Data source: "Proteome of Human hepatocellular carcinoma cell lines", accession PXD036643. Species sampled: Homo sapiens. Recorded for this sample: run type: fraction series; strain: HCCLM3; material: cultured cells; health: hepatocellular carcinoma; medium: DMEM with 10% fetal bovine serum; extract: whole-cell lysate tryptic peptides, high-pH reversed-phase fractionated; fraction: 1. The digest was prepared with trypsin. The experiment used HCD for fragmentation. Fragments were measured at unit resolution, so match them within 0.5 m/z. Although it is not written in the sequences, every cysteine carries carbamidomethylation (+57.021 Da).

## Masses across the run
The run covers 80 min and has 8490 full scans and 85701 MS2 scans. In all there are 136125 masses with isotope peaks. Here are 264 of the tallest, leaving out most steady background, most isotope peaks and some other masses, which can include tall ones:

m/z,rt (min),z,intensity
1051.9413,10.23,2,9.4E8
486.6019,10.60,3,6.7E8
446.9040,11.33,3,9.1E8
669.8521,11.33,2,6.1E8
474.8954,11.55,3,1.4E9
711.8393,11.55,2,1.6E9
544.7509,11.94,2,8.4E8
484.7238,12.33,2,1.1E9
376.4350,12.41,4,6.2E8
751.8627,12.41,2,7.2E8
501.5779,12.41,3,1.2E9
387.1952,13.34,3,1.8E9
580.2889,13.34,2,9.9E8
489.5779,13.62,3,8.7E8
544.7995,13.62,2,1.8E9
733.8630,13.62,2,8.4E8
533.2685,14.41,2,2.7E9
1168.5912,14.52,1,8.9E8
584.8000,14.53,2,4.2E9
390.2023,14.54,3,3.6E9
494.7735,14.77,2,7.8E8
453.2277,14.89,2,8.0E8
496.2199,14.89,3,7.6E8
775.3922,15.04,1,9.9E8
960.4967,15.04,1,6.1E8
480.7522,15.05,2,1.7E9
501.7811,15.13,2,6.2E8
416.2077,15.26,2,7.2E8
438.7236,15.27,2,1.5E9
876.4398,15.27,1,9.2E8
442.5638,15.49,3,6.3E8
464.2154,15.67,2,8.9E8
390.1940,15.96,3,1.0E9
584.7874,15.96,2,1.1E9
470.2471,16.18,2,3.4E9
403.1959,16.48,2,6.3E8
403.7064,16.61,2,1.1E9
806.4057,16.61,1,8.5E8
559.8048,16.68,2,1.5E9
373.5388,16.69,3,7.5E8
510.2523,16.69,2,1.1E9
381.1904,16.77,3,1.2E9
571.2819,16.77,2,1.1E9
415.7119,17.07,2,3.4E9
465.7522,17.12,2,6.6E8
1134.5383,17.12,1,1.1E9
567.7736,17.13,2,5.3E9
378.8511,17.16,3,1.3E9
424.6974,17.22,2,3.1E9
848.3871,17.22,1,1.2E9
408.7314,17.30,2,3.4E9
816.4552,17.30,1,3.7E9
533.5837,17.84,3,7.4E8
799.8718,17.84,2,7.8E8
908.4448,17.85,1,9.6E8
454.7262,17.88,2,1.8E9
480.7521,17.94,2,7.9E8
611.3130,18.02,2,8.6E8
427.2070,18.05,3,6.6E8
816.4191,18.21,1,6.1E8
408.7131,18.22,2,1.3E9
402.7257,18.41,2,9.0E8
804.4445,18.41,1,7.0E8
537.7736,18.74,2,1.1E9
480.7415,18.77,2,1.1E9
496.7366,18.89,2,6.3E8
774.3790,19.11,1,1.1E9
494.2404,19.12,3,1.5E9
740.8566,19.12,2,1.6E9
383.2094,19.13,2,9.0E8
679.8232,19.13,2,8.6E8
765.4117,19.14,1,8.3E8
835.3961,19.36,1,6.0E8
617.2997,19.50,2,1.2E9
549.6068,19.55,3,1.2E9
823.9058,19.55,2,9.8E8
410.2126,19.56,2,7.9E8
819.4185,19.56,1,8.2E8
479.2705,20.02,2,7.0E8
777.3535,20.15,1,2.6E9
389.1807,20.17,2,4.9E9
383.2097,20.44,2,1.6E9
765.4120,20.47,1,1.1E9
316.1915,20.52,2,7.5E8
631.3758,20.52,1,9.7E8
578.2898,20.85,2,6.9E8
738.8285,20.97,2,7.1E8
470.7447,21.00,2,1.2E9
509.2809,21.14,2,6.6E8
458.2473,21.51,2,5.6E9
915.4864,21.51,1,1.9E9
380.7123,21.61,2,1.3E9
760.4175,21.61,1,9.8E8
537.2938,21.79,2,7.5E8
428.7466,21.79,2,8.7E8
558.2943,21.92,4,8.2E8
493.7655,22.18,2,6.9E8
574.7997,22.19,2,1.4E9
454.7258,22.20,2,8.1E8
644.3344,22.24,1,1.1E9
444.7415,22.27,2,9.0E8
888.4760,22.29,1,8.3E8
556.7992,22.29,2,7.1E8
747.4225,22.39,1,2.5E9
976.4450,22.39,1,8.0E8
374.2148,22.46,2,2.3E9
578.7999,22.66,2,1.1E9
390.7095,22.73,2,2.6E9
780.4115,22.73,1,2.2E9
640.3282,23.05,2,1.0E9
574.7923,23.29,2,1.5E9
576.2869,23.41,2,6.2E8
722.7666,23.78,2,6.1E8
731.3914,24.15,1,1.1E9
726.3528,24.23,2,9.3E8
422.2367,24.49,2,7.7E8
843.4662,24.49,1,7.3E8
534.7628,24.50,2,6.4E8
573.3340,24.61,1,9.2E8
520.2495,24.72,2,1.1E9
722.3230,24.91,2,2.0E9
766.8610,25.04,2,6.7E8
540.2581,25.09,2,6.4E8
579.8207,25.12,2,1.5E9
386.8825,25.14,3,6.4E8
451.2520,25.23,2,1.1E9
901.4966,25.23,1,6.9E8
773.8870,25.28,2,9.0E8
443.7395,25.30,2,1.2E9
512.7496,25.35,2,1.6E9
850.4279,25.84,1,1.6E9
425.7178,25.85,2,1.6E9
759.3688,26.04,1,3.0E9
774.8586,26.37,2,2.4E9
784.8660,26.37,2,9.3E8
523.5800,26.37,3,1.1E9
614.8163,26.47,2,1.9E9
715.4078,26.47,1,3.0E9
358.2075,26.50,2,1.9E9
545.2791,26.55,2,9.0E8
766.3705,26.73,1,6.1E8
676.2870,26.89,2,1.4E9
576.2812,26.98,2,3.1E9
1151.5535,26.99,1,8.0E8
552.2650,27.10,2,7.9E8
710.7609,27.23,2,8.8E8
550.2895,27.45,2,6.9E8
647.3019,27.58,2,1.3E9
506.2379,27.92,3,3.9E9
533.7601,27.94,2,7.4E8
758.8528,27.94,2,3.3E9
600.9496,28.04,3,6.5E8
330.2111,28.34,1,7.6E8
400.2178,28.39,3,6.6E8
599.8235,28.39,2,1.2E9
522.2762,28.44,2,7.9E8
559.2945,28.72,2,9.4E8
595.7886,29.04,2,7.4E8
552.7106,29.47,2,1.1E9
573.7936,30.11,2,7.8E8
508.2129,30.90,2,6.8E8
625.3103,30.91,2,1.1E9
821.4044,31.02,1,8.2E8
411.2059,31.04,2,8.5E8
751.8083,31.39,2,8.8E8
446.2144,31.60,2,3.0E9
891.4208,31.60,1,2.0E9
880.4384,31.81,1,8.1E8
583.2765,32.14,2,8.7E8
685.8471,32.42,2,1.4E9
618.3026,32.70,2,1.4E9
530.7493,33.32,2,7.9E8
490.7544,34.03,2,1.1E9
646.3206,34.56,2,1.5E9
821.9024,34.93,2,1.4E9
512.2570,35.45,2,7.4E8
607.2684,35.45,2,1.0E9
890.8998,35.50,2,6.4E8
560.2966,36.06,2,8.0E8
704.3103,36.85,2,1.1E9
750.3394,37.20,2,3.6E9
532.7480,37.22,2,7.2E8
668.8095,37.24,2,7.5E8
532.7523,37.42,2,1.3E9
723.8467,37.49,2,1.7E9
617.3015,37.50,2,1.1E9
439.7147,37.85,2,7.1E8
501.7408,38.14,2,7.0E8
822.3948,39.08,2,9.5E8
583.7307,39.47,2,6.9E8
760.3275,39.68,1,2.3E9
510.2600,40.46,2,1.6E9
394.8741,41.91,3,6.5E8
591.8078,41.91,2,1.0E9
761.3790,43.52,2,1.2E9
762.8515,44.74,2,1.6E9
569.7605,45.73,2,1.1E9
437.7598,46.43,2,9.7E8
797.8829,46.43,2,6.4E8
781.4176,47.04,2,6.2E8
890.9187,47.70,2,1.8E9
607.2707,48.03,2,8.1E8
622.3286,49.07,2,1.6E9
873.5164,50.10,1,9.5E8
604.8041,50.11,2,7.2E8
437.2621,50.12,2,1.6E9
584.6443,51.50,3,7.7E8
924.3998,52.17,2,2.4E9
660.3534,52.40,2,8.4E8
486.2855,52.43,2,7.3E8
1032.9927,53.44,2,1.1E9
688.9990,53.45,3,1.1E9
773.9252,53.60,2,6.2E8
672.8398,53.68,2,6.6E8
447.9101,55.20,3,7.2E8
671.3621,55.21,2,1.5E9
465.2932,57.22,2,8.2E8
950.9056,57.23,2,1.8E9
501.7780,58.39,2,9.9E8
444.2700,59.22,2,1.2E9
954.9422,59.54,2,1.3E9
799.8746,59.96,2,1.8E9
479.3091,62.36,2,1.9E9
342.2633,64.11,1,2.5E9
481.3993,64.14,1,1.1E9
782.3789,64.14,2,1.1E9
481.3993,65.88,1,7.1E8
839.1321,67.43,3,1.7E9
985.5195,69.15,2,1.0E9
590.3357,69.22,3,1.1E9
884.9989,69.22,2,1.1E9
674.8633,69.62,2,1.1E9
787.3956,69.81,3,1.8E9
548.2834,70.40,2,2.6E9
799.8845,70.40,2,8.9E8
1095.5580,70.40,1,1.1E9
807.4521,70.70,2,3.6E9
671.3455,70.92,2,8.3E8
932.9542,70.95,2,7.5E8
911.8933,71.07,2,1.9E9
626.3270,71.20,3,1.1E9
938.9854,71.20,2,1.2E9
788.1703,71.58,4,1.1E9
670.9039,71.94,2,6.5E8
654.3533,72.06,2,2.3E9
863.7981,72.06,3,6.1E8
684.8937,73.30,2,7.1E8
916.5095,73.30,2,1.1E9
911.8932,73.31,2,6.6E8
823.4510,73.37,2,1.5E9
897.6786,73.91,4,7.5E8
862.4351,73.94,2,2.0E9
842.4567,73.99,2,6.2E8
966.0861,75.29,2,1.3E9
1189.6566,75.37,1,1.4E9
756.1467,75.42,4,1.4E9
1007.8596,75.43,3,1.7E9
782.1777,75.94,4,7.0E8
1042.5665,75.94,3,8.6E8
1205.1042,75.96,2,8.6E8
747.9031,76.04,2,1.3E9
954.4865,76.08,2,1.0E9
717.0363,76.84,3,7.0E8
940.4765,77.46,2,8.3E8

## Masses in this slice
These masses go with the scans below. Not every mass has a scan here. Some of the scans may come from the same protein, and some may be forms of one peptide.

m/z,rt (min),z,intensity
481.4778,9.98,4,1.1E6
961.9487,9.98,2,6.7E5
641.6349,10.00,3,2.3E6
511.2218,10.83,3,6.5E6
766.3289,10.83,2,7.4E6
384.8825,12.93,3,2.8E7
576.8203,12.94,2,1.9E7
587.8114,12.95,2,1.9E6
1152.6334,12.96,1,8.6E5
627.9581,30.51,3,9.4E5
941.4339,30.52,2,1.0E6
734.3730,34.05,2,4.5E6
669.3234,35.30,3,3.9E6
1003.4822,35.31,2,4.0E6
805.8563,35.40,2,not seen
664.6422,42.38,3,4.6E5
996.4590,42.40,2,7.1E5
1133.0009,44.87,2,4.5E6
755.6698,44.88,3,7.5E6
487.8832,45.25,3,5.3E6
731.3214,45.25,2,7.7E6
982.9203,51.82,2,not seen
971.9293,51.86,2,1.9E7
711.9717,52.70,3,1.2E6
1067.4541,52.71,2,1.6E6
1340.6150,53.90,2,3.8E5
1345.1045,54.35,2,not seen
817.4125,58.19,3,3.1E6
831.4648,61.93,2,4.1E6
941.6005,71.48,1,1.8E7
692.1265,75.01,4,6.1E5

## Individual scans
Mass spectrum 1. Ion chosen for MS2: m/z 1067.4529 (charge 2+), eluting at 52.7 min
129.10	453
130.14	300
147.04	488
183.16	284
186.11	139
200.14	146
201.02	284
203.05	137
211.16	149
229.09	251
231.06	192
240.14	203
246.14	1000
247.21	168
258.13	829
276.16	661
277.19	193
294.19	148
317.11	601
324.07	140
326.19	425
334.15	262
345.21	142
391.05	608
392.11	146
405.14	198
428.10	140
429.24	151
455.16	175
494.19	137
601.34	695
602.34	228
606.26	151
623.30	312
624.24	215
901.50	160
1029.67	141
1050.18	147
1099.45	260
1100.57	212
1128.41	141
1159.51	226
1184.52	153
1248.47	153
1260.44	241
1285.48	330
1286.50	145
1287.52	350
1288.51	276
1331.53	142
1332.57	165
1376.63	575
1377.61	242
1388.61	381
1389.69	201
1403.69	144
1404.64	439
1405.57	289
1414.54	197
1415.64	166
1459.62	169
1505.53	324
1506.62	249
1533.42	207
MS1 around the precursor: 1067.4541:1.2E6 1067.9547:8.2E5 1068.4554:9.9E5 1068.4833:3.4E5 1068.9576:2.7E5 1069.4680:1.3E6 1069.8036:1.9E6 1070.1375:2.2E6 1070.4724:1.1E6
Fragment matches:
- y1, 147.04
- y2, 276.16
- y3, 391.05
- y5, 601.34
- y9, 1099.45
- y11, 1287.52
- y12, 1388.61
- y13, 1459.62
- b2, 246.14
- b3, 317.11
- b13, 1404.64
- y1-18, 129.10
- y2-18, 258.13
- b2-17, 229.09
- b4-17, 428.10
- y3 isotope, 392.11
- y5 isotope, 602.34
- y9 isotope, 1100.57
- y11 isotope, 1288.51
- y12 isotope, 1389.69
- b13 isotope, 1405.57
Likeliest peptide: MNAQETATGMAFEEPIDEK + a sodium ion in place of a proton (+21.982 Da) (site open), probability 0.90

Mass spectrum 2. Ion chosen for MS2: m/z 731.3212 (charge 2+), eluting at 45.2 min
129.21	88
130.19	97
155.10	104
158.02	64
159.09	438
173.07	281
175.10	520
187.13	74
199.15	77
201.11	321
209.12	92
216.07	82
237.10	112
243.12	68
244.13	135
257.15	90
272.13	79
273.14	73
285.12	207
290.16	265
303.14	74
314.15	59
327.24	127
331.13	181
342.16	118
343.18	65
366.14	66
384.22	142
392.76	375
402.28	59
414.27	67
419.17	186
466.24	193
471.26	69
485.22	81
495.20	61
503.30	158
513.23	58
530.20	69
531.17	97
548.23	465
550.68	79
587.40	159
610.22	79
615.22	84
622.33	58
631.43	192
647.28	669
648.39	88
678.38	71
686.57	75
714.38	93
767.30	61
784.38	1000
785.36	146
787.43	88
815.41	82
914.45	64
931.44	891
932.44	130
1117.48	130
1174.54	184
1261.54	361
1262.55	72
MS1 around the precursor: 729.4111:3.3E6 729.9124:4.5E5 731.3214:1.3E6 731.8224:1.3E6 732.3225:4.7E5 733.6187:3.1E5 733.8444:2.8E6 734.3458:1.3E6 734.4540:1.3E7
Fragment matches:
- y1, 175.10
- y2, 290.16
- y3, 419.17
- y4, 548.23
- y5, 647.28
- y6, 784.38
- y6^2+, 392.76
- y7, 931.44
- y7^2+, 466.24
- y8, 1117.48
- y9, 1174.54
- y10, 1261.54
- y10^2+, 631.43
- b2, 201.11
- b6, 678.38
- b7, 815.41
- y1-17, 158.02
- y2-18, 272.13
- y3-17, 402.28
- y4-18, 530.20
- y6-17, 767.30
- y10-18^2+, 622.33
- b4-18, 327.24
- b5-18, 513.23
- a2, 173.07
- a5, 503.30
- b5 or y4-17, 531.17
- Imm-W, 159.09
- y5 isotope, 648.39
- y6 isotope, 785.36
- y7 isotope, 932.44
- y10 isotope, 1262.55
Likeliest peptide: AESGWFHVEEDR, probability 0.99

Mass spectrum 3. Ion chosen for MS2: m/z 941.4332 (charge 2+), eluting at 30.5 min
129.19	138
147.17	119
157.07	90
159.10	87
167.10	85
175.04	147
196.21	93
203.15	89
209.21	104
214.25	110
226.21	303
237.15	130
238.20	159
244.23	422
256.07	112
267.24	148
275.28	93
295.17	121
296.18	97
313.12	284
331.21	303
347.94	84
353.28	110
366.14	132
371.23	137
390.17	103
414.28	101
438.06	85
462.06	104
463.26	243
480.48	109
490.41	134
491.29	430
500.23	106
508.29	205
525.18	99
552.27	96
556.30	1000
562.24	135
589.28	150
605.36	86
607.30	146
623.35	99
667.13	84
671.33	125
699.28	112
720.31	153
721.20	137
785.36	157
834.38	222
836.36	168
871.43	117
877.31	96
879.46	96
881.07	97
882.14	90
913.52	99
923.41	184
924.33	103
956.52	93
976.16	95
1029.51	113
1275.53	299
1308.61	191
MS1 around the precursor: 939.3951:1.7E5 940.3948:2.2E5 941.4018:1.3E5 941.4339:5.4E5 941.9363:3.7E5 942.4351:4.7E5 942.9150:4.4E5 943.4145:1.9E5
Fragment matches:
- y1, 147.17
- y2, 244.23
- y3, 331.21
- y5, 556.30
- y6, 671.33
- y8, 871.43
- y10, 1029.51
- y12, 1275.53
- b3, 371.23
- b4, 508.29
- b5, 607.30
- y1-18, 129.19
- y2-18, 226.21
- b3-18, 353.28
- b4-17, 491.29
- b5-18, 589.28
- b6-18, 720.31
- b7-17, 836.36
- b8-17, 923.41
- b12-18, 1308.61
- a2, 214.25
- b8-17 isotope, 924.33
Likeliest peptide: QLEHVMDSAAEDPQSPK, probability 0.99

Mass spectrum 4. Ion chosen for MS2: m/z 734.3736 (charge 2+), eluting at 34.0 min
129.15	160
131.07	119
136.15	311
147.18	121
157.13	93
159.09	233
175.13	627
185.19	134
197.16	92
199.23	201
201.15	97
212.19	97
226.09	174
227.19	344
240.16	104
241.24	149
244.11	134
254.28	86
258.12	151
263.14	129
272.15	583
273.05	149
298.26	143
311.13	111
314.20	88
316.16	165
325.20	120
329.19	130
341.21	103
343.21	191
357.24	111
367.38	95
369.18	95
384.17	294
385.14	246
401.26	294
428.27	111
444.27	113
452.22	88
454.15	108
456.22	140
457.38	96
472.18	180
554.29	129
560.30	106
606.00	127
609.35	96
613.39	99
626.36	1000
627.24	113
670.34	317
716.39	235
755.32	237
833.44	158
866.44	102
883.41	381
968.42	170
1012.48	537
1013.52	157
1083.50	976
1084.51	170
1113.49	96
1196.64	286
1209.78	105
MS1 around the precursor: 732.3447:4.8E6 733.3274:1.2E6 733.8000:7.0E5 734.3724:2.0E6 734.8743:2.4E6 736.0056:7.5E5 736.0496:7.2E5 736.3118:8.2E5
Fragment matches:
- y1, 175.13
- y3, 401.26
- y5, 626.36
- y6, 755.32
- y7, 883.41
- y8, 1012.48
- y9, 1083.50
- y10, 1196.64
- b2, 159.09
- b3, 272.15
- b5, 456.22
- y1-18, 157.13
- y3-17, 384.17
- y5-17, 609.35
- y7-17, 866.44
- a2, 131.07
- a3, 244.11
- a4, 357.24
- a5, 428.27
- y5 isotope, 627.24
- y8 isotope, 1013.52
- y9 isotope, 1084.51
Likeliest peptide: SALLAEQEPQPER, probability 0.99

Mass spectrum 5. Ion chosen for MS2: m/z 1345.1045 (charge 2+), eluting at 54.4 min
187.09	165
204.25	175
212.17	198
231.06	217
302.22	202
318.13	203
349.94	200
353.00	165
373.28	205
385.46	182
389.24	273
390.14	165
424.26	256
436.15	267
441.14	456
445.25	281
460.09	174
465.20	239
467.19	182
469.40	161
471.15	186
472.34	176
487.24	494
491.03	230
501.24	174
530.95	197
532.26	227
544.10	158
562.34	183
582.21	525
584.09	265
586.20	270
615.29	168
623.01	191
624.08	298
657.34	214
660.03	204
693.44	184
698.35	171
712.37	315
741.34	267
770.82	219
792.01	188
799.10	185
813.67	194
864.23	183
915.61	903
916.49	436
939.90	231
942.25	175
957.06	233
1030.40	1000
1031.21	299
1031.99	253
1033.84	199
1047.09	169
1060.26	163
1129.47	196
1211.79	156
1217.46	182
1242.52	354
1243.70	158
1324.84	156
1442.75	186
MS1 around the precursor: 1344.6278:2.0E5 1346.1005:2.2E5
Fragment matches:
- y5, 445.25
- y6, 582.21
- y9, 915.61
- y10, 1030.40
- y11, 1129.47
- y12, 1242.52
- y13^2+, 657.34
- y14, 1442.75
- b3, 349.94
- b4, 465.20
- y9 isotope, 916.49
- y10 isotope, 1031.21
- y12 isotope, 1243.70
Likeliest peptide: FSDDAAEPNNDAEALVN(+0.98)GFEHGGLAK, probability 0.65

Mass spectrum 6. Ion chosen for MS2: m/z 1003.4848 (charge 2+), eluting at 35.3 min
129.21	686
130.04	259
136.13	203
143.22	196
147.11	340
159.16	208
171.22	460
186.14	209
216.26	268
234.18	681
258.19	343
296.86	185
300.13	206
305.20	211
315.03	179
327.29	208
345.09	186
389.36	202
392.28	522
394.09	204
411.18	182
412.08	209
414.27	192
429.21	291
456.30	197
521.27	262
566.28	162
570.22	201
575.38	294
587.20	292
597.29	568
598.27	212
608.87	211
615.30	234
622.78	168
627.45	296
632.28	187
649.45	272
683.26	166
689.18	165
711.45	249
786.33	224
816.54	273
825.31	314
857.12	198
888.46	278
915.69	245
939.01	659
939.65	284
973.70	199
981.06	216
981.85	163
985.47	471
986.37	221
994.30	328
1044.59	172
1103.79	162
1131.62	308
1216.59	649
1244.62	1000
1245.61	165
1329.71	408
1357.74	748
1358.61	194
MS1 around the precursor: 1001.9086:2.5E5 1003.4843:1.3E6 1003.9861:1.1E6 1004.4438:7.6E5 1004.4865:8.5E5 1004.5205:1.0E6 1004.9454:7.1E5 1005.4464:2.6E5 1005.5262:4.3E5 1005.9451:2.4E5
Fragment matches:
- y1, 147.11
- y2, 234.18
- y3, 305.20
- y4, 392.28
- y5, 521.27
- y6, 649.45
- y12^2+, 689.18
- y15^2+, 825.31
- b2, 171.22
- b5, 414.27
- b8, 786.33
- b10, 1044.59
- b11, 1131.62
- b11^2+, 566.28
- b12, 1244.62
- b13, 1357.74
- y1-18, 129.21
- y2-18, 216.26
- y6-17, 632.28
- a2, 143.22
- parent-18^2+, 994.30
- b12 isotope, 1245.61
- b13 isotope, 1358.61
Likeliest peptide: VAADGESREESLIQESASK, probability 0.99

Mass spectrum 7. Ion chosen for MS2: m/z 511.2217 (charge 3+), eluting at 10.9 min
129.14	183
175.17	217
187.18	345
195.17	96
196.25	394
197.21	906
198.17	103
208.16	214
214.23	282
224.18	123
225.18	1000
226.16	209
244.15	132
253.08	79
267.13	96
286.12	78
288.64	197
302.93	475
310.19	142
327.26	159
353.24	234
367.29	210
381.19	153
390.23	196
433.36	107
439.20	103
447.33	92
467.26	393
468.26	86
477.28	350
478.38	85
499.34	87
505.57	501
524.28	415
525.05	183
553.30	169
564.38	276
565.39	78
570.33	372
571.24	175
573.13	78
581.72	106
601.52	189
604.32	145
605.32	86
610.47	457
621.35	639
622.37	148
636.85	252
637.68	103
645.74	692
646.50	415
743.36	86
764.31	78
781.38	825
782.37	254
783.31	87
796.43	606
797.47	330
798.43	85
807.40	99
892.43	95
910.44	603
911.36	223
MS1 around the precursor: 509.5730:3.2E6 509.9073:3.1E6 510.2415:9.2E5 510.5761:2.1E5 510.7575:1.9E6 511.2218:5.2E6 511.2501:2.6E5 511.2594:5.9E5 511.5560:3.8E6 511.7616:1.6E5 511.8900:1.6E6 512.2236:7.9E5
Fragment matches:
- y1, 175.17
- y3, 390.23
- y4, 477.28
- y5, 564.38
- y6, 621.35
- y7, 781.38
- y8, 910.44
- y9^2+, 524.28
- y10^2+, 581.72
- y11^2+, 610.47
- y12^2+, 645.74
- y2-17, 286.12
- y7-17, 764.31
- y8-18, 892.43
- b2-18, 224.18
- b2-17, 225.18
- b4-17, 353.24
- b5-18, 467.26
- b7-18^2+, 367.29
- a2, 214.23
- b6-18 or y6-17, 604.32
- parent-18^3+, 505.57
- y4 isotope, 478.38
- y5 isotope, 565.39
- y7 isotope, 782.37
Likeliest peptide: QLAGDHECGSSSQR, probability 0.99

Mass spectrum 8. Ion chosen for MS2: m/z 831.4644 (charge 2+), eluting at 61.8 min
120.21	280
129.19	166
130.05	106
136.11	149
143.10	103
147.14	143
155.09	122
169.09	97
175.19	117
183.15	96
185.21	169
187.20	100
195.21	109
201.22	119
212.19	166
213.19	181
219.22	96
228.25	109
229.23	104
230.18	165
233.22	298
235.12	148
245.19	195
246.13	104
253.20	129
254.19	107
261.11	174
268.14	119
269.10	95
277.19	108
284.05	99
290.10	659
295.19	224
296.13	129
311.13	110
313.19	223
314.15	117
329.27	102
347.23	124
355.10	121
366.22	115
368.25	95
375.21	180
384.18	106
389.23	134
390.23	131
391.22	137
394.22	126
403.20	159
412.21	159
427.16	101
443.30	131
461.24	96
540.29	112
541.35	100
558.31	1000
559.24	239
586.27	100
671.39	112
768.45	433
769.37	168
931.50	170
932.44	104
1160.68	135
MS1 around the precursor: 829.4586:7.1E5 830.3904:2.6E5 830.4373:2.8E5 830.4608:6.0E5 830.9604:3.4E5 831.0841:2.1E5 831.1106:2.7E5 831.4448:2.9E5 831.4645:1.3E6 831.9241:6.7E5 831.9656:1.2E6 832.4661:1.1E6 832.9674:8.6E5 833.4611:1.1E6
Fragment matches:
- y1, 147.14
- y2, 246.13
- y3, 347.23
- y4, 461.24
- y5, 558.31
- y6, 671.39
- y7, 768.45
- y8, 931.50
- y10, 1160.68
- b2, 143.10
- b3, 290.10
- b4, 403.20
- y2-18, 228.25
- y5-18, 540.29
- a4, 375.21
- Imm-F, 120.21
- Imm-Y, 136.11
- y5 isotope, 559.24
- y7 isotope, 769.37
- y8 isotope, 932.44
Likeliest peptide: AAFIVTQYPLPNTVK, probability 0.99

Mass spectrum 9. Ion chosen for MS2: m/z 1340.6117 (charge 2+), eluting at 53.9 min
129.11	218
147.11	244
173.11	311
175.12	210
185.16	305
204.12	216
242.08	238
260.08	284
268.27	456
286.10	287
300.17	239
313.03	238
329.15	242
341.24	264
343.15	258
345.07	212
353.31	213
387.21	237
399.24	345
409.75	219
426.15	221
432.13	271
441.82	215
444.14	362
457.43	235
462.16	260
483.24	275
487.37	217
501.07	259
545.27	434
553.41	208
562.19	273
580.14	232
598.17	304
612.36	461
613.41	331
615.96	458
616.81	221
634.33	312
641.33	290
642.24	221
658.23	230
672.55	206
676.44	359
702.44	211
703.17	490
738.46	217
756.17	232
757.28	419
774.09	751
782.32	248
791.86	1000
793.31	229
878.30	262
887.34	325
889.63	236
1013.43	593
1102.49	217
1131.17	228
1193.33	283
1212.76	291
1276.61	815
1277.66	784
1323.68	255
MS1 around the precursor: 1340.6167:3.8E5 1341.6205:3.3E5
Fragment matches:
- y1, 147.11
- y3, 345.07
- y4, 432.13
- y6, 676.44
- y8, 878.30
- y12, 1276.61
- b3, 260.08
- b5, 462.16
- b7, 634.33
- y1-18, 129.11
- b2-18, 185.16
- b3-18, 242.08
- b4-18, 329.15
- b5-18, 444.14
- b6-18, 545.27
- b8-18, 703.17
- b10-18, 887.34
- a2, 175.12
- y12 isotope, 1277.66
Likeliest peptide: DSGSDTASAIIPSTTPSVDSDDESVVK, probability 0.90

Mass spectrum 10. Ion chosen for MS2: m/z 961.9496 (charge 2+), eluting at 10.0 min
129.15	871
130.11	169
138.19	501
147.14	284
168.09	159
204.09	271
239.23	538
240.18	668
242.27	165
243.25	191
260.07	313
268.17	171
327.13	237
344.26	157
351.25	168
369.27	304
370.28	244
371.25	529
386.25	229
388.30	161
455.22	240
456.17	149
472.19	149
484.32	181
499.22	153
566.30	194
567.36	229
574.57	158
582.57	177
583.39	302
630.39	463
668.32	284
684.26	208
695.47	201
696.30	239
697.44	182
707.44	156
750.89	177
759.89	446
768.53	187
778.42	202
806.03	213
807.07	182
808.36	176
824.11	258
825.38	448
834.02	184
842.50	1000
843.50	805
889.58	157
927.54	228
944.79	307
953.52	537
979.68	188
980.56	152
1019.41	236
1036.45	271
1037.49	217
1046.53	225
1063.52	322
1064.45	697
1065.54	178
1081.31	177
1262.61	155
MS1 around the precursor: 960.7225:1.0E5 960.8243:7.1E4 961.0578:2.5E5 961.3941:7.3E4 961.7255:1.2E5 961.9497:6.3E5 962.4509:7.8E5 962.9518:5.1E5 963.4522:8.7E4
Fragment matches:
- y1, 147.14
- y2, 260.07
- y3, 388.30
- y5, 630.39
- y7, 842.50
- y14^2+, 834.02
- b3, 386.25
- b13^2+, 768.53
- y1-18, 129.15
- y2-18, 242.27
- y2-17, 243.25
- y3-17, 371.25
- b2-18, 239.23
- b2-17, 240.18
- b3-17, 369.27
- b6-18, 684.26
- b9-18, 1063.52
- b9-17, 1064.45
- a4, 472.19
- b9-17 isotope, 1065.54
Likeliest peptide: QKENSDQNHPDNQQLK, probability 0.99

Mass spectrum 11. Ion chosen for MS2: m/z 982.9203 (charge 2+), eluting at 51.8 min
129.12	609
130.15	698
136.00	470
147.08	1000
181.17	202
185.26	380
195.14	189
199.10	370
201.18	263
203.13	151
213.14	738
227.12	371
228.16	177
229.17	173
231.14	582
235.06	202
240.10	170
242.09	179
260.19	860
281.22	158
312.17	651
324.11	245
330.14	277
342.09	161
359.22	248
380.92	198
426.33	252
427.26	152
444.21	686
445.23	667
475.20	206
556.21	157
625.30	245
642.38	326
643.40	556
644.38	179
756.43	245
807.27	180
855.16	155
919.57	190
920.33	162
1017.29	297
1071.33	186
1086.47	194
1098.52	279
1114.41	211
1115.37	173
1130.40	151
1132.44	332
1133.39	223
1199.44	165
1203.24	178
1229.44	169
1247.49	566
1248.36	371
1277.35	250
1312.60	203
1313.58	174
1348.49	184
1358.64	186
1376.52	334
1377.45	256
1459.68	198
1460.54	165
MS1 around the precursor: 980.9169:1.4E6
Fragment matches:
- y1, 147.08
- y2, 260.19
- y3, 359.22
- y10, 1199.44
- y11, 1312.60
- b2, 231.14
- b3, 330.14
- b8, 1017.29
- b9, 1132.44
- b10, 1247.49
- b11, 1376.52
- y1-18, 129.12
- y2-18, 242.09
- b2-18, 213.14
- b3-18, 312.17
- b4-18, 475.20
- b9-18, 1114.41
- b10-18, 1229.44
- a2, 203.13
- a5, 625.30
- a11, 1348.49
- Imm-Y, 136.00
- b9 isotope, 1133.39
- b10 isotope, 1248.36
- y11 isotope, 1313.58
- b11 isotope, 1377.45
Likeliest peptide: ETVYCLNDDDETEVLK + a sodium ion in place of a proton (+21.982 Da) (site open), probability 0.90

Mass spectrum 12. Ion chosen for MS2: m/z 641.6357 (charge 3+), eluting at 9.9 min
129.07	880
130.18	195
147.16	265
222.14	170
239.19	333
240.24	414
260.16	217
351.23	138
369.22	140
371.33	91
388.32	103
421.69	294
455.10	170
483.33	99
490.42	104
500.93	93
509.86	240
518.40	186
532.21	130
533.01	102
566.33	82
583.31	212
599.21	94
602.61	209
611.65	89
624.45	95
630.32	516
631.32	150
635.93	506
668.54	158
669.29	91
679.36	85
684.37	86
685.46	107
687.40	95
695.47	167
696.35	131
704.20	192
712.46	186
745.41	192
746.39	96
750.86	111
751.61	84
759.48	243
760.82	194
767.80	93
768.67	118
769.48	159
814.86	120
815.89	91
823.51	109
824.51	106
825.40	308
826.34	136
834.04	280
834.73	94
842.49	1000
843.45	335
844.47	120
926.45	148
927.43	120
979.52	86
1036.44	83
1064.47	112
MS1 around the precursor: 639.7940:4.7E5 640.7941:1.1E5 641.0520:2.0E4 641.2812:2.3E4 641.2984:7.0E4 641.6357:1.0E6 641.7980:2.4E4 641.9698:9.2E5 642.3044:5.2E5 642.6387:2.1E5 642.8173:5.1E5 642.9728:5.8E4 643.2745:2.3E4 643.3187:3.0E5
Same neutral mass as scan 10, at another charge and at about the same time. The peaks in common include scan 10's y1, y2, y3, y5, y7 and y14^2+.
Fragment matches:
- y1, 147.16
- y2, 260.16
- y3, 388.32
- y5, 630.32
- y6, 745.41
- y7, 842.49
- y8, 979.52
- y8^2+, 490.42
- y10^2+, 611.65
- y12^2+, 712.46
- y13^2+, 769.48
- y14^2+, 834.04
- b2-18, 239.19
- b2-17, 240.24
- b3-17, 369.22
- b6-18, 684.37
- b8-18, 926.45
- b9-18^2+, 532.21
- b12-18^2+, 695.47
- b13-18^2+, 759.48
- b14-18^2+, 823.51
- b2^2+ or y1-18, 129.07
- parent-18^3+, 635.93
- y5 isotope, 631.32
- y6 isotope, 746.39
- y7 isotope, 843.45
Likeliest peptide: QKENSDQNHPDNQQLK, probability 0.99

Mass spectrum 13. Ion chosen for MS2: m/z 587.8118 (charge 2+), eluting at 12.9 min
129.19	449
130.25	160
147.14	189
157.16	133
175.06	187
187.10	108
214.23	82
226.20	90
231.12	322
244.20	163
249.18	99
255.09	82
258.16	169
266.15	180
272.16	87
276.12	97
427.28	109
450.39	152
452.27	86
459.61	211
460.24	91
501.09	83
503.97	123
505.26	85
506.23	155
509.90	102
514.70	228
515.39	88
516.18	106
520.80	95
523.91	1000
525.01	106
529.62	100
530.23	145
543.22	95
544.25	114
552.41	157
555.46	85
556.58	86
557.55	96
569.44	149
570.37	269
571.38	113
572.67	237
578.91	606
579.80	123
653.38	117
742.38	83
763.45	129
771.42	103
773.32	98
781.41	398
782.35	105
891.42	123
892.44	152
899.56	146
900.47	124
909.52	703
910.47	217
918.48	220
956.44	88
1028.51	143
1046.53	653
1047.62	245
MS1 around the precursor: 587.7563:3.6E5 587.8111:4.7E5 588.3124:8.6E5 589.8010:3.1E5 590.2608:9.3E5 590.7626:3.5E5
Fragment matches:
- y1, 147.14
- y2, 276.12
- y3, 427.28
- y5, 653.38
- y6, 781.41
- y7, 909.52
- y8, 1046.53
- y8^2+, 523.91
- b2, 266.15
- b7, 899.56
- b8, 1028.51
- y1-18, 129.19
- y2-18, 258.16
- y6-18, 763.45
- y7-18, 891.42
- y7-17, 892.44
- b2-17, 249.18
- b4-17, 505.26
- parent-18^2+, 578.91
- y6 isotope, 782.35
- y7 isotope, 910.47
- y8 isotope, 1047.62
Likeliest peptide: KHQQLLEEK and a sodium ion in place of a proton (+21.982 Da), position not fixed by the fragments, probability 0.90

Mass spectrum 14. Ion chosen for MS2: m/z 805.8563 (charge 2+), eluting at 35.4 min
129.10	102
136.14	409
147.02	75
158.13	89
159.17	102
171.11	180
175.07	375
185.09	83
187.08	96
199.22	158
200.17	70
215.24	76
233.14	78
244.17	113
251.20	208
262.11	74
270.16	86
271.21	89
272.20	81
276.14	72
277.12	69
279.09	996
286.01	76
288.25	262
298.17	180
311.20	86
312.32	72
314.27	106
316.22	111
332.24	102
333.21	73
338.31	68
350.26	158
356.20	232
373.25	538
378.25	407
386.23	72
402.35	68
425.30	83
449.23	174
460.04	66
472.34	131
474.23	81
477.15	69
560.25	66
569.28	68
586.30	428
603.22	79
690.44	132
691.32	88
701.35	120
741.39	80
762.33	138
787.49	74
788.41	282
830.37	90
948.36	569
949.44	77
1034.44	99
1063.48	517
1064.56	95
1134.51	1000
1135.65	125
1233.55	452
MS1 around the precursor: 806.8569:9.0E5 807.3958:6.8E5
Fragment matches:
- y1, 175.07
- y2, 276.14
- y3, 373.25
- y4, 472.34
- y5, 586.30
- y6, 701.35
- y7, 788.41
- y8, 948.36
- y9, 1063.48
- y10, 1134.51
- y11, 1233.55
- b2, 279.09
- b3, 378.25
- b4, 477.15
- y1-17, 158.13
- y3-17, 356.20
- y5-17, 569.28
- b2-17, 262.11
- a2, 251.20
- a3, 350.26
- a4, 449.23
- y8 isotope, 949.44
- y9 isotope, 1064.56
- y10 isotope, 1135.65
Likeliest peptide: YDVVADCSDNVPTR, probability 0.99

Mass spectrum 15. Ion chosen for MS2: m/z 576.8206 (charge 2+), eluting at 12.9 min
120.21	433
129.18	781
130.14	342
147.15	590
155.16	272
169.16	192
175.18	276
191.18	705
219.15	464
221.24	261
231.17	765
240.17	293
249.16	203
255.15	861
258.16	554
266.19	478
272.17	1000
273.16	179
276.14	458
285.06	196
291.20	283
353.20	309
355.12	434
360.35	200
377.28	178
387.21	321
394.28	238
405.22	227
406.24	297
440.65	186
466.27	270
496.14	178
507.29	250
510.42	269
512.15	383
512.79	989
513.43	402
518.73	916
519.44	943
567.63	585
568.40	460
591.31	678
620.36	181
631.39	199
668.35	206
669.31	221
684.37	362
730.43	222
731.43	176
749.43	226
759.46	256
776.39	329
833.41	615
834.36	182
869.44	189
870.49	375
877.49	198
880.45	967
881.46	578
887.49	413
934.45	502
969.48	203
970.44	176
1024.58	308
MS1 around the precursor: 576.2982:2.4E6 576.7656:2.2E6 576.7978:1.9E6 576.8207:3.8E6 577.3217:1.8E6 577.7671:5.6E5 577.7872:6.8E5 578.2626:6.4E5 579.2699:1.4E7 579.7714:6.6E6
Relative to scan 13, the neutral mass is about 21.98 Da lighter. The peaks in common include scan 13's b2, y1 and y2. Moved by the same mass: scan 13's b7 to 877.49, y3 to 405.22, y5 to 631.39, y6 to 759.46, y7 to 887.49.
Fragment matches:
- y1, 147.15
- y2, 276.14
- y3, 405.22
- y5, 631.39
- y6, 759.46
- y7, 887.49
- y8, 1024.58
- y8^2+, 512.79
- b2, 266.19
- b3, 394.28
- b7, 877.49
- y1-18, 129.18
- b2-17, 249.16
- b3-17, 377.28
- b6-18, 730.43
- parent-18^2+, 567.63
Likeliest peptide: KHQQLLEEK, probability 0.99

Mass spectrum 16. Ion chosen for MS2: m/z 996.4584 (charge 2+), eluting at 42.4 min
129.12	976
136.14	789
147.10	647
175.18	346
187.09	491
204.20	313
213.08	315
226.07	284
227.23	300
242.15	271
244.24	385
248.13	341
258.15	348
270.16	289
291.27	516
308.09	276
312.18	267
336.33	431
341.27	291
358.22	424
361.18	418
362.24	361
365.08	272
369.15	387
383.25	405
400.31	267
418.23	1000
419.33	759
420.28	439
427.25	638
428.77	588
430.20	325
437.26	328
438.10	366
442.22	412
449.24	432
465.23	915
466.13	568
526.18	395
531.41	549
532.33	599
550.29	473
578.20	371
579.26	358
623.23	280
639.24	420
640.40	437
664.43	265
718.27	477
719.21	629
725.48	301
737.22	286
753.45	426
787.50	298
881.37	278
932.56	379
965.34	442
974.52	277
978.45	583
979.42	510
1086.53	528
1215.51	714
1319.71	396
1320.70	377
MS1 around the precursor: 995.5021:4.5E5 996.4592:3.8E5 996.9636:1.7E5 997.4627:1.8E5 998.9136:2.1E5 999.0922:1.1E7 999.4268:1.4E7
Fragment matches:
- y1, 147.10
- y2, 204.20
- y3, 291.27
- y4, 362.24
- y5, 449.24
- y7, 664.43
- y14^2+, 725.48
- b2, 258.15
- b6, 787.50
- b9, 1086.53
- b10, 1215.51
- y1-18, 129.12
- b3-18, 369.15
Likeliest peptide: EQERDELADEITNSASGK, probability 0.98

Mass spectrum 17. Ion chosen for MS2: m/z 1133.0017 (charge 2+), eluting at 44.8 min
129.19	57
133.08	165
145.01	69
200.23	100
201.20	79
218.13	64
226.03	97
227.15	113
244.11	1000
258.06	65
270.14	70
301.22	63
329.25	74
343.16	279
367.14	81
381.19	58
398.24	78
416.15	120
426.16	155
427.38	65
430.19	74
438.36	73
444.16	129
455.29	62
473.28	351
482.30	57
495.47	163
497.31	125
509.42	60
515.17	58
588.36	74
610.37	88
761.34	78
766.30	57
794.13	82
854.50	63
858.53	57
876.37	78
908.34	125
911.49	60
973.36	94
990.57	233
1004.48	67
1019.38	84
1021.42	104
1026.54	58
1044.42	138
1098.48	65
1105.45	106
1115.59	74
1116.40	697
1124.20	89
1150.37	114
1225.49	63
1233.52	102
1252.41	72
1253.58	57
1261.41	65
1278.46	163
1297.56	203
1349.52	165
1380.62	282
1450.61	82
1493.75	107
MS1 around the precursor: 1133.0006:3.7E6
Fragment matches:
- y2, 218.13
- y5, 473.28
- y6, 588.36
- y8, 854.50
- y10, 1105.45
- y11, 1233.52
- y12, 1380.62
- y13, 1493.75
- y16^2+, 911.49
- b2, 244.11
- b3, 343.16
- b4, 444.16
- b5, 515.17
- b11, 1297.56
- y1-18, 129.19
- y2-18, 200.23
- y3-18, 301.22
- y4-18, 398.24
- y5-18, 455.29
- b2-18, 226.03
- b2-17, 227.15
- b4-18, 426.16
- b5-18, 497.31
- a9, 1004.48
- y4 or a4, 416.15
- parent-18^2+, 1124.20
Likeliest peptide: DQVTAQEIFQDNHEDGPTAK and a sodium ion in place of a proton (+21.982 Da), position not fixed by the fragments, probability 0.90

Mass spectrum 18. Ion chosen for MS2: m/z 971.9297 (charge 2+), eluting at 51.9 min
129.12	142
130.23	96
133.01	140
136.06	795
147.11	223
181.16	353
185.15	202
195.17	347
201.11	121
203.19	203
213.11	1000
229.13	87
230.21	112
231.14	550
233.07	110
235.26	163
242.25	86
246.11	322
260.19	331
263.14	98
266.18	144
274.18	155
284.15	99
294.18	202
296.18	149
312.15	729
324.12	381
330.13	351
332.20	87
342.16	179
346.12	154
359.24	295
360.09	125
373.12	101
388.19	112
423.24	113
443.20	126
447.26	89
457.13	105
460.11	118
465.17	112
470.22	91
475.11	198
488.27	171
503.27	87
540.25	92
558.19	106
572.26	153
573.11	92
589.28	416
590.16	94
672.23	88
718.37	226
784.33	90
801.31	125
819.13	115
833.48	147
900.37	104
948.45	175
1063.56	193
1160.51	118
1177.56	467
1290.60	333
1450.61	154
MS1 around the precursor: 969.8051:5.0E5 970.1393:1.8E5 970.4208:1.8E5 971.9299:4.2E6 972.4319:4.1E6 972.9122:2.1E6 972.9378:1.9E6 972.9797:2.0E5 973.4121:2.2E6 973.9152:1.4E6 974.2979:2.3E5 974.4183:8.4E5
Relative to scan 11, the neutral mass is about 21.98 Da lighter. Recurring here: scan 11's b2, b3, y1, y2 and y3. Shifted by that mass: that scan's y10 to 1177.56, y11 to 1290.60.
Fragment matches:
- y1, 147.11
- y2, 260.19
- y3, 359.24
- y4, 488.27
- y6, 718.37
- y7, 833.48
- y8, 948.45
- y9, 1063.56
- y10, 1177.56
- y11, 1290.60
- y12, 1450.61
- b2, 231.14
- b3, 330.13
- y1-18, 129.12
- y2-18, 242.25
- y3-17, 342.16
- y4-18, 470.22
- y5-17, 572.26
- y10-17, 1160.51
- b2-18, 213.11
- b3-18, 312.15
- a2, 203.19
- a4, 465.17
- y5 or y10^2+, 589.28
- Imm-Y, 136.06
Likeliest peptide: ETVYCLNDDDETEVLK, probability 0.99

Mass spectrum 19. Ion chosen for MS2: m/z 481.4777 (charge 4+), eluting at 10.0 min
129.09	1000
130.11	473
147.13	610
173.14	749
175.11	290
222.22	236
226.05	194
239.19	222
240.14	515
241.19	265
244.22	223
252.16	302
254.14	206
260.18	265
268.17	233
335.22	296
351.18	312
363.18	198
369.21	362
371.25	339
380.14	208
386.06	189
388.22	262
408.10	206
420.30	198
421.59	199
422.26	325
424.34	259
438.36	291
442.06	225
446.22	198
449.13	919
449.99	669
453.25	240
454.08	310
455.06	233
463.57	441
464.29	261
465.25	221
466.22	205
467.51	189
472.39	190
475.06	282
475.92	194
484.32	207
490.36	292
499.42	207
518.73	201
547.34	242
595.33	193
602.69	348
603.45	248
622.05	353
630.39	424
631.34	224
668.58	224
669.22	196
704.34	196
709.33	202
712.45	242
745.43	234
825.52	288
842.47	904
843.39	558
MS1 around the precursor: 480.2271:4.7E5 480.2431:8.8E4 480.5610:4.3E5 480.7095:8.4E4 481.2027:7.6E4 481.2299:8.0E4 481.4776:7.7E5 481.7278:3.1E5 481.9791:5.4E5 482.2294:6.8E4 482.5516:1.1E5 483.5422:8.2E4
The same neutral mass as scan 10, at another charge and at about the same time. Recurring here: that scan's b3, y1, y2, y3, y5 and y7.
Fragment matches:
- y1, 147.13
- y2, 260.18
- y3, 388.22
- y5, 630.39
- y6, 745.43
- y7, 842.47
- y8^2+, 490.36
- y9^2+, 547.34
- y10^3+, 408.10
- y11^2+, 669.22
- y12^2+, 712.45
- b3, 386.06
- b12^2+, 704.34
- b2-18, 239.19
- y1-18 or b2^2+, 129.09
- y5 isotope, 631.34
- y7 isotope, 843.39
Likeliest peptide: QKENSDQNHPDNQQLK, probability 0.99

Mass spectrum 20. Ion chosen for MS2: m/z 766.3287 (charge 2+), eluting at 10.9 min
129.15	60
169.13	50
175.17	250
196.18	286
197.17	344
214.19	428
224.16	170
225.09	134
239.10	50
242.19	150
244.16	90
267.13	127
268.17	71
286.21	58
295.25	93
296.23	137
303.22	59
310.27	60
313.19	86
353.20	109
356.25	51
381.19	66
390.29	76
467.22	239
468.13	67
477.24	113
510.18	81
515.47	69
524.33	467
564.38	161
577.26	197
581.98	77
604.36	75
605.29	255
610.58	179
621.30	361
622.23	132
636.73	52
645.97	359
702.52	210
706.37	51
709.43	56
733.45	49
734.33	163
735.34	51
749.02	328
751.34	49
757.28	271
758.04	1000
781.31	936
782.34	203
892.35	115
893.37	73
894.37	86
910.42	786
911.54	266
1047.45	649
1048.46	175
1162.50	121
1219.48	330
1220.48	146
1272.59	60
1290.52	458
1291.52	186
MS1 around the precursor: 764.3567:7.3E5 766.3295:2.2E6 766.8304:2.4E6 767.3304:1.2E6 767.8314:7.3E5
Same neutral mass as scan 7, at another charge and at about the same time. Shared peaks include that scan's y5, y6, y7, y8, y9^2+, y10^2+, y11^2+ and y12^2+.
Fragment matches:
- y1, 175.17
- y2, 303.22
- y3, 390.29
- y4, 477.24
- y5, 564.38
- y6, 621.30
- y7, 781.31
- y8, 910.42
- y9, 1047.45
- y9^2+, 524.33
- y10, 1162.50
- y10^2+, 581.98
- y11, 1219.48
- y11^2+, 610.58
- y12, 1290.52
- y12^2+, 645.97
- y13^2+, 702.52
- b2, 242.19
- b3, 313.19
- b7, 751.34
- y2-17, 286.21
- y8-18, 892.35
- y12-18, 1272.59
- y12-18^2+, 636.73
- b2-18, 224.16
- b3-18, 295.25
- b3-17, 296.23
- b4-17, 353.20
- b5-18, 467.22
- b6-17, 605.29
- b7-18, 733.45
- b7-17, 734.33
- b8-17, 894.37
- a2, 214.19
- parent-18^2+, 757.28
- b7-17 isotope, 735.34
- y7 isotope, 782.34
- y8 isotope, 911.54
- y9 isotope, 1048.46
- y11 isotope, 1220.48
- y12 isotope, 1291.52
Likeliest peptide: QLAGDHECGSSSQR, probability 0.99

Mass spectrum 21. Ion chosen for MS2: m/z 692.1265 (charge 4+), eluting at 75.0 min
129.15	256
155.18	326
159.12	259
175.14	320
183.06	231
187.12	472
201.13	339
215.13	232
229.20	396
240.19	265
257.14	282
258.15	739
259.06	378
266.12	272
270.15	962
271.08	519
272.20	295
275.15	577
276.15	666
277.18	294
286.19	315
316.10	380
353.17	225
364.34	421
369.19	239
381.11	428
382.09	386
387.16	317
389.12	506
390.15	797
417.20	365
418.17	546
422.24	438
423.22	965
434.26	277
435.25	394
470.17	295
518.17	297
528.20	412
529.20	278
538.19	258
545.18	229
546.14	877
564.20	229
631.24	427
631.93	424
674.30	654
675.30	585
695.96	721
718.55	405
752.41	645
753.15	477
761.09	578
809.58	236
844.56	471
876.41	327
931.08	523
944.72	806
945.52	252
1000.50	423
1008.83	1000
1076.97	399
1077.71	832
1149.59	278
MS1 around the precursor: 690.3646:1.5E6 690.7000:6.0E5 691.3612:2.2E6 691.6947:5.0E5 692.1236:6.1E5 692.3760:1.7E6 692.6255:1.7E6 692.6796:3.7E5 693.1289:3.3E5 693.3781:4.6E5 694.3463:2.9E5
Fragment matches:
- y2, 276.15
- y3, 389.12
- y4, 518.17
- y6, 718.55
- y9^2+, 538.19
- b2, 258.15
- b4^2+, 215.13
- b11, 1077.71
- y1-18, 129.15
- b2-18, 240.19
Likeliest peptide: KEGLAPPSPSLVSDLLSELNISEIQ(+0.98)K, probability 0.40; KEGLAPPSPSLVSDLLSELNISEIQK as its M+1 isotope, probability 0.20; KEGLAPPSPSLVSDLLSELN(+0.98)ISEIQK, probability 0.10

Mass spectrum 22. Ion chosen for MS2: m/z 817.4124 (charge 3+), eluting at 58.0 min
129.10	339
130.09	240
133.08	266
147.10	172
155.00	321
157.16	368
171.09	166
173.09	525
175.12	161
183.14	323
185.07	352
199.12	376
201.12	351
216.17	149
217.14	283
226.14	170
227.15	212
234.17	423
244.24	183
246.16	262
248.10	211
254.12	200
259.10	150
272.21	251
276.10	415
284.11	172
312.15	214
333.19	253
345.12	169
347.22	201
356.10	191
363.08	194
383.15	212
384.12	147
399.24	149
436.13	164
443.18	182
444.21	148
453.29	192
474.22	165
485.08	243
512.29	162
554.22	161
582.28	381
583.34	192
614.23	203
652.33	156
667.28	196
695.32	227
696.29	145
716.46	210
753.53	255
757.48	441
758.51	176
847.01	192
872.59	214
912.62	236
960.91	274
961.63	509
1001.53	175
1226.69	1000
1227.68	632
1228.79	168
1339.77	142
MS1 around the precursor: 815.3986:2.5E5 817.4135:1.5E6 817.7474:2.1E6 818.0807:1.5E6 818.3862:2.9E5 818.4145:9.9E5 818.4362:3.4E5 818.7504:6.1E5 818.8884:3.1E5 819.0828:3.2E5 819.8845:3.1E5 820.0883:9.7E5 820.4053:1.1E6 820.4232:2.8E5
Fragment matches:
- y1, 175.12
- y4, 474.22
- y7, 757.48
- y8, 872.59
- y9, 1001.53
- y11, 1226.69
- y11^2+, 614.23
- y12, 1339.77
- y16^2+, 912.62
- y17^2+, 960.91
- b2, 185.07
- b3, 272.21
- b4^2+, 201.12
- b3-18, 254.12
- b4-18, 383.15
- b5-18, 512.29
- b12-18^2+, 652.33
- b13-18^2+, 716.46
- a2 or y1-18, 157.16
- a3 or y2-18, 244.24
- y7 isotope, 758.51
- y11 isotope, 1227.68
Likeliest peptide: SPSEEPPEEEIPKEDGILVLSR, probability 0.99

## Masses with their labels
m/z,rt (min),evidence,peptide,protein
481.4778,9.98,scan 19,QKENSDQNHPDNQQLK,KIF15
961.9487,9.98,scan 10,QKENSDQNHPDNQQLK,KIF15
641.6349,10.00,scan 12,QKENSDQNHPDNQQLK,KIF15
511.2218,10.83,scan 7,QLAGDHECGSSSQR,LEMD3
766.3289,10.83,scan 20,QLAGDHECGSSSQR,LEMD3
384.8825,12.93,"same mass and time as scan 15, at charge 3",KHQQLLEEK,MYH10
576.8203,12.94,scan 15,KHQQLLEEK,MYH10
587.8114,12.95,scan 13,"KHQQLLEEK and a sodium ion in place of a proton (+21.982 Da), position not fixed by the fragments",MYH10
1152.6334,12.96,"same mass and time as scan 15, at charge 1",KHQQLLEEK,MYH10
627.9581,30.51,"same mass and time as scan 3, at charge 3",QLEHVMDSAAEDPQSPK,KIF15
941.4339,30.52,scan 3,QLEHVMDSAAEDPQSPK,KIF15
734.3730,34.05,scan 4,SALLAEQEPQPER,MOCS3
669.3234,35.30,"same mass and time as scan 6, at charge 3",VAADGESREESLIQESASK,BICD2
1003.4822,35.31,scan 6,VAADGESREESLIQESASK,BICD2
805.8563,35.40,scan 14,YDVVADCSDNVPTR,MOCS3
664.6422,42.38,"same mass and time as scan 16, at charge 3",EQERDELADEITNSASGK,MYH10
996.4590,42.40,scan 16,EQERDELADEITNSASGK,MYH10
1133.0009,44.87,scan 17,"DQVTAQEIFQDNHEDGPTAK, carrying a sodium ion in place of a proton (+21.982 Da) at an undetermined site",XRCC5
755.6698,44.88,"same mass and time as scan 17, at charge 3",DQVTAQEIFQDNHEDGPTAK with a sodium ion in place of a proton (+21.982 Da); the site is not settled,XRCC5
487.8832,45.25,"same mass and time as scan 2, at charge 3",AESGWFHVEEDR,HTATSF1
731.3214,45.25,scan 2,AESGWFHVEEDR,HTATSF1
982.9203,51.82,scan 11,ETVYCLNDDDETEVLK + a sodium ion in place of a proton (+21.982 Da) (site open),XRCC5
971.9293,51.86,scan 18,ETVYCLNDDDETEVLK,XRCC5
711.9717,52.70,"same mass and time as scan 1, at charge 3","MNAQETATGMAFEEPIDEK and a sodium ion in place of a proton (+21.982 Da), position not fixed by the fragments",HTATSF1
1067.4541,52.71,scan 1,MNAQETATGMAFEEPIDEK + a sodium ion in place of a proton (+21.982 Da) (site open),HTATSF1
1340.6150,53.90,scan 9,DSGSDTASAIIPSTTPSVDSDDESVVK,RAB11FIP1
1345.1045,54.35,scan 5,FSDDAAEPNNDAEALVN(+0.98)GFEHGGLAK (uncertain),"BICD2, if the peptide is right"
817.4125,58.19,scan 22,SPSEEPPEEEIPKEDGILVLSR,PDIA2
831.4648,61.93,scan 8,AAFIVTQYPLPNTVK,PTPRK
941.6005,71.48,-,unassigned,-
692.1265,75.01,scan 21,KEGLAPPSPSLVSDLLSELNISEIQ(+0.98)K (only a guess),"BICD2, if the peptide is right"

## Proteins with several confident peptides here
- Scans 1 and 2: 2 peptides of 17S U2 SnRNP complex component HTATSF1 (HTATSF1, O43719). These scans cover residues 120-131 and 411-429 of its 755 residues.
- Scans 3, 10, 12 and 19: 2 peptides of Kinesin-like protein KIF15 (KIF15, Q9NS87). These scans cover residues 1127-1143 and 1228-1243 of its 1388 residues.
- Scans 4 and 14: 2 peptides of Adenylyltransferase and sulfurtransferase MOCS3 (MOCS3, O95396). These scans cover residues 30-42 and 173-186 of its 460 residues.
- Scans 11, 17 and 18: 2 peptides of X-ray repair cross-complementing protein 5 (XRCC5, P13010). These scans cover residues 292-307 and 546-565 of its 732 residues.
- Scans 13, 15 and 16: 2 peptides of Myosin-10 (MYH10, P35580). These scans cover residues 881-889 and 1707-1724 of its 1976 residues.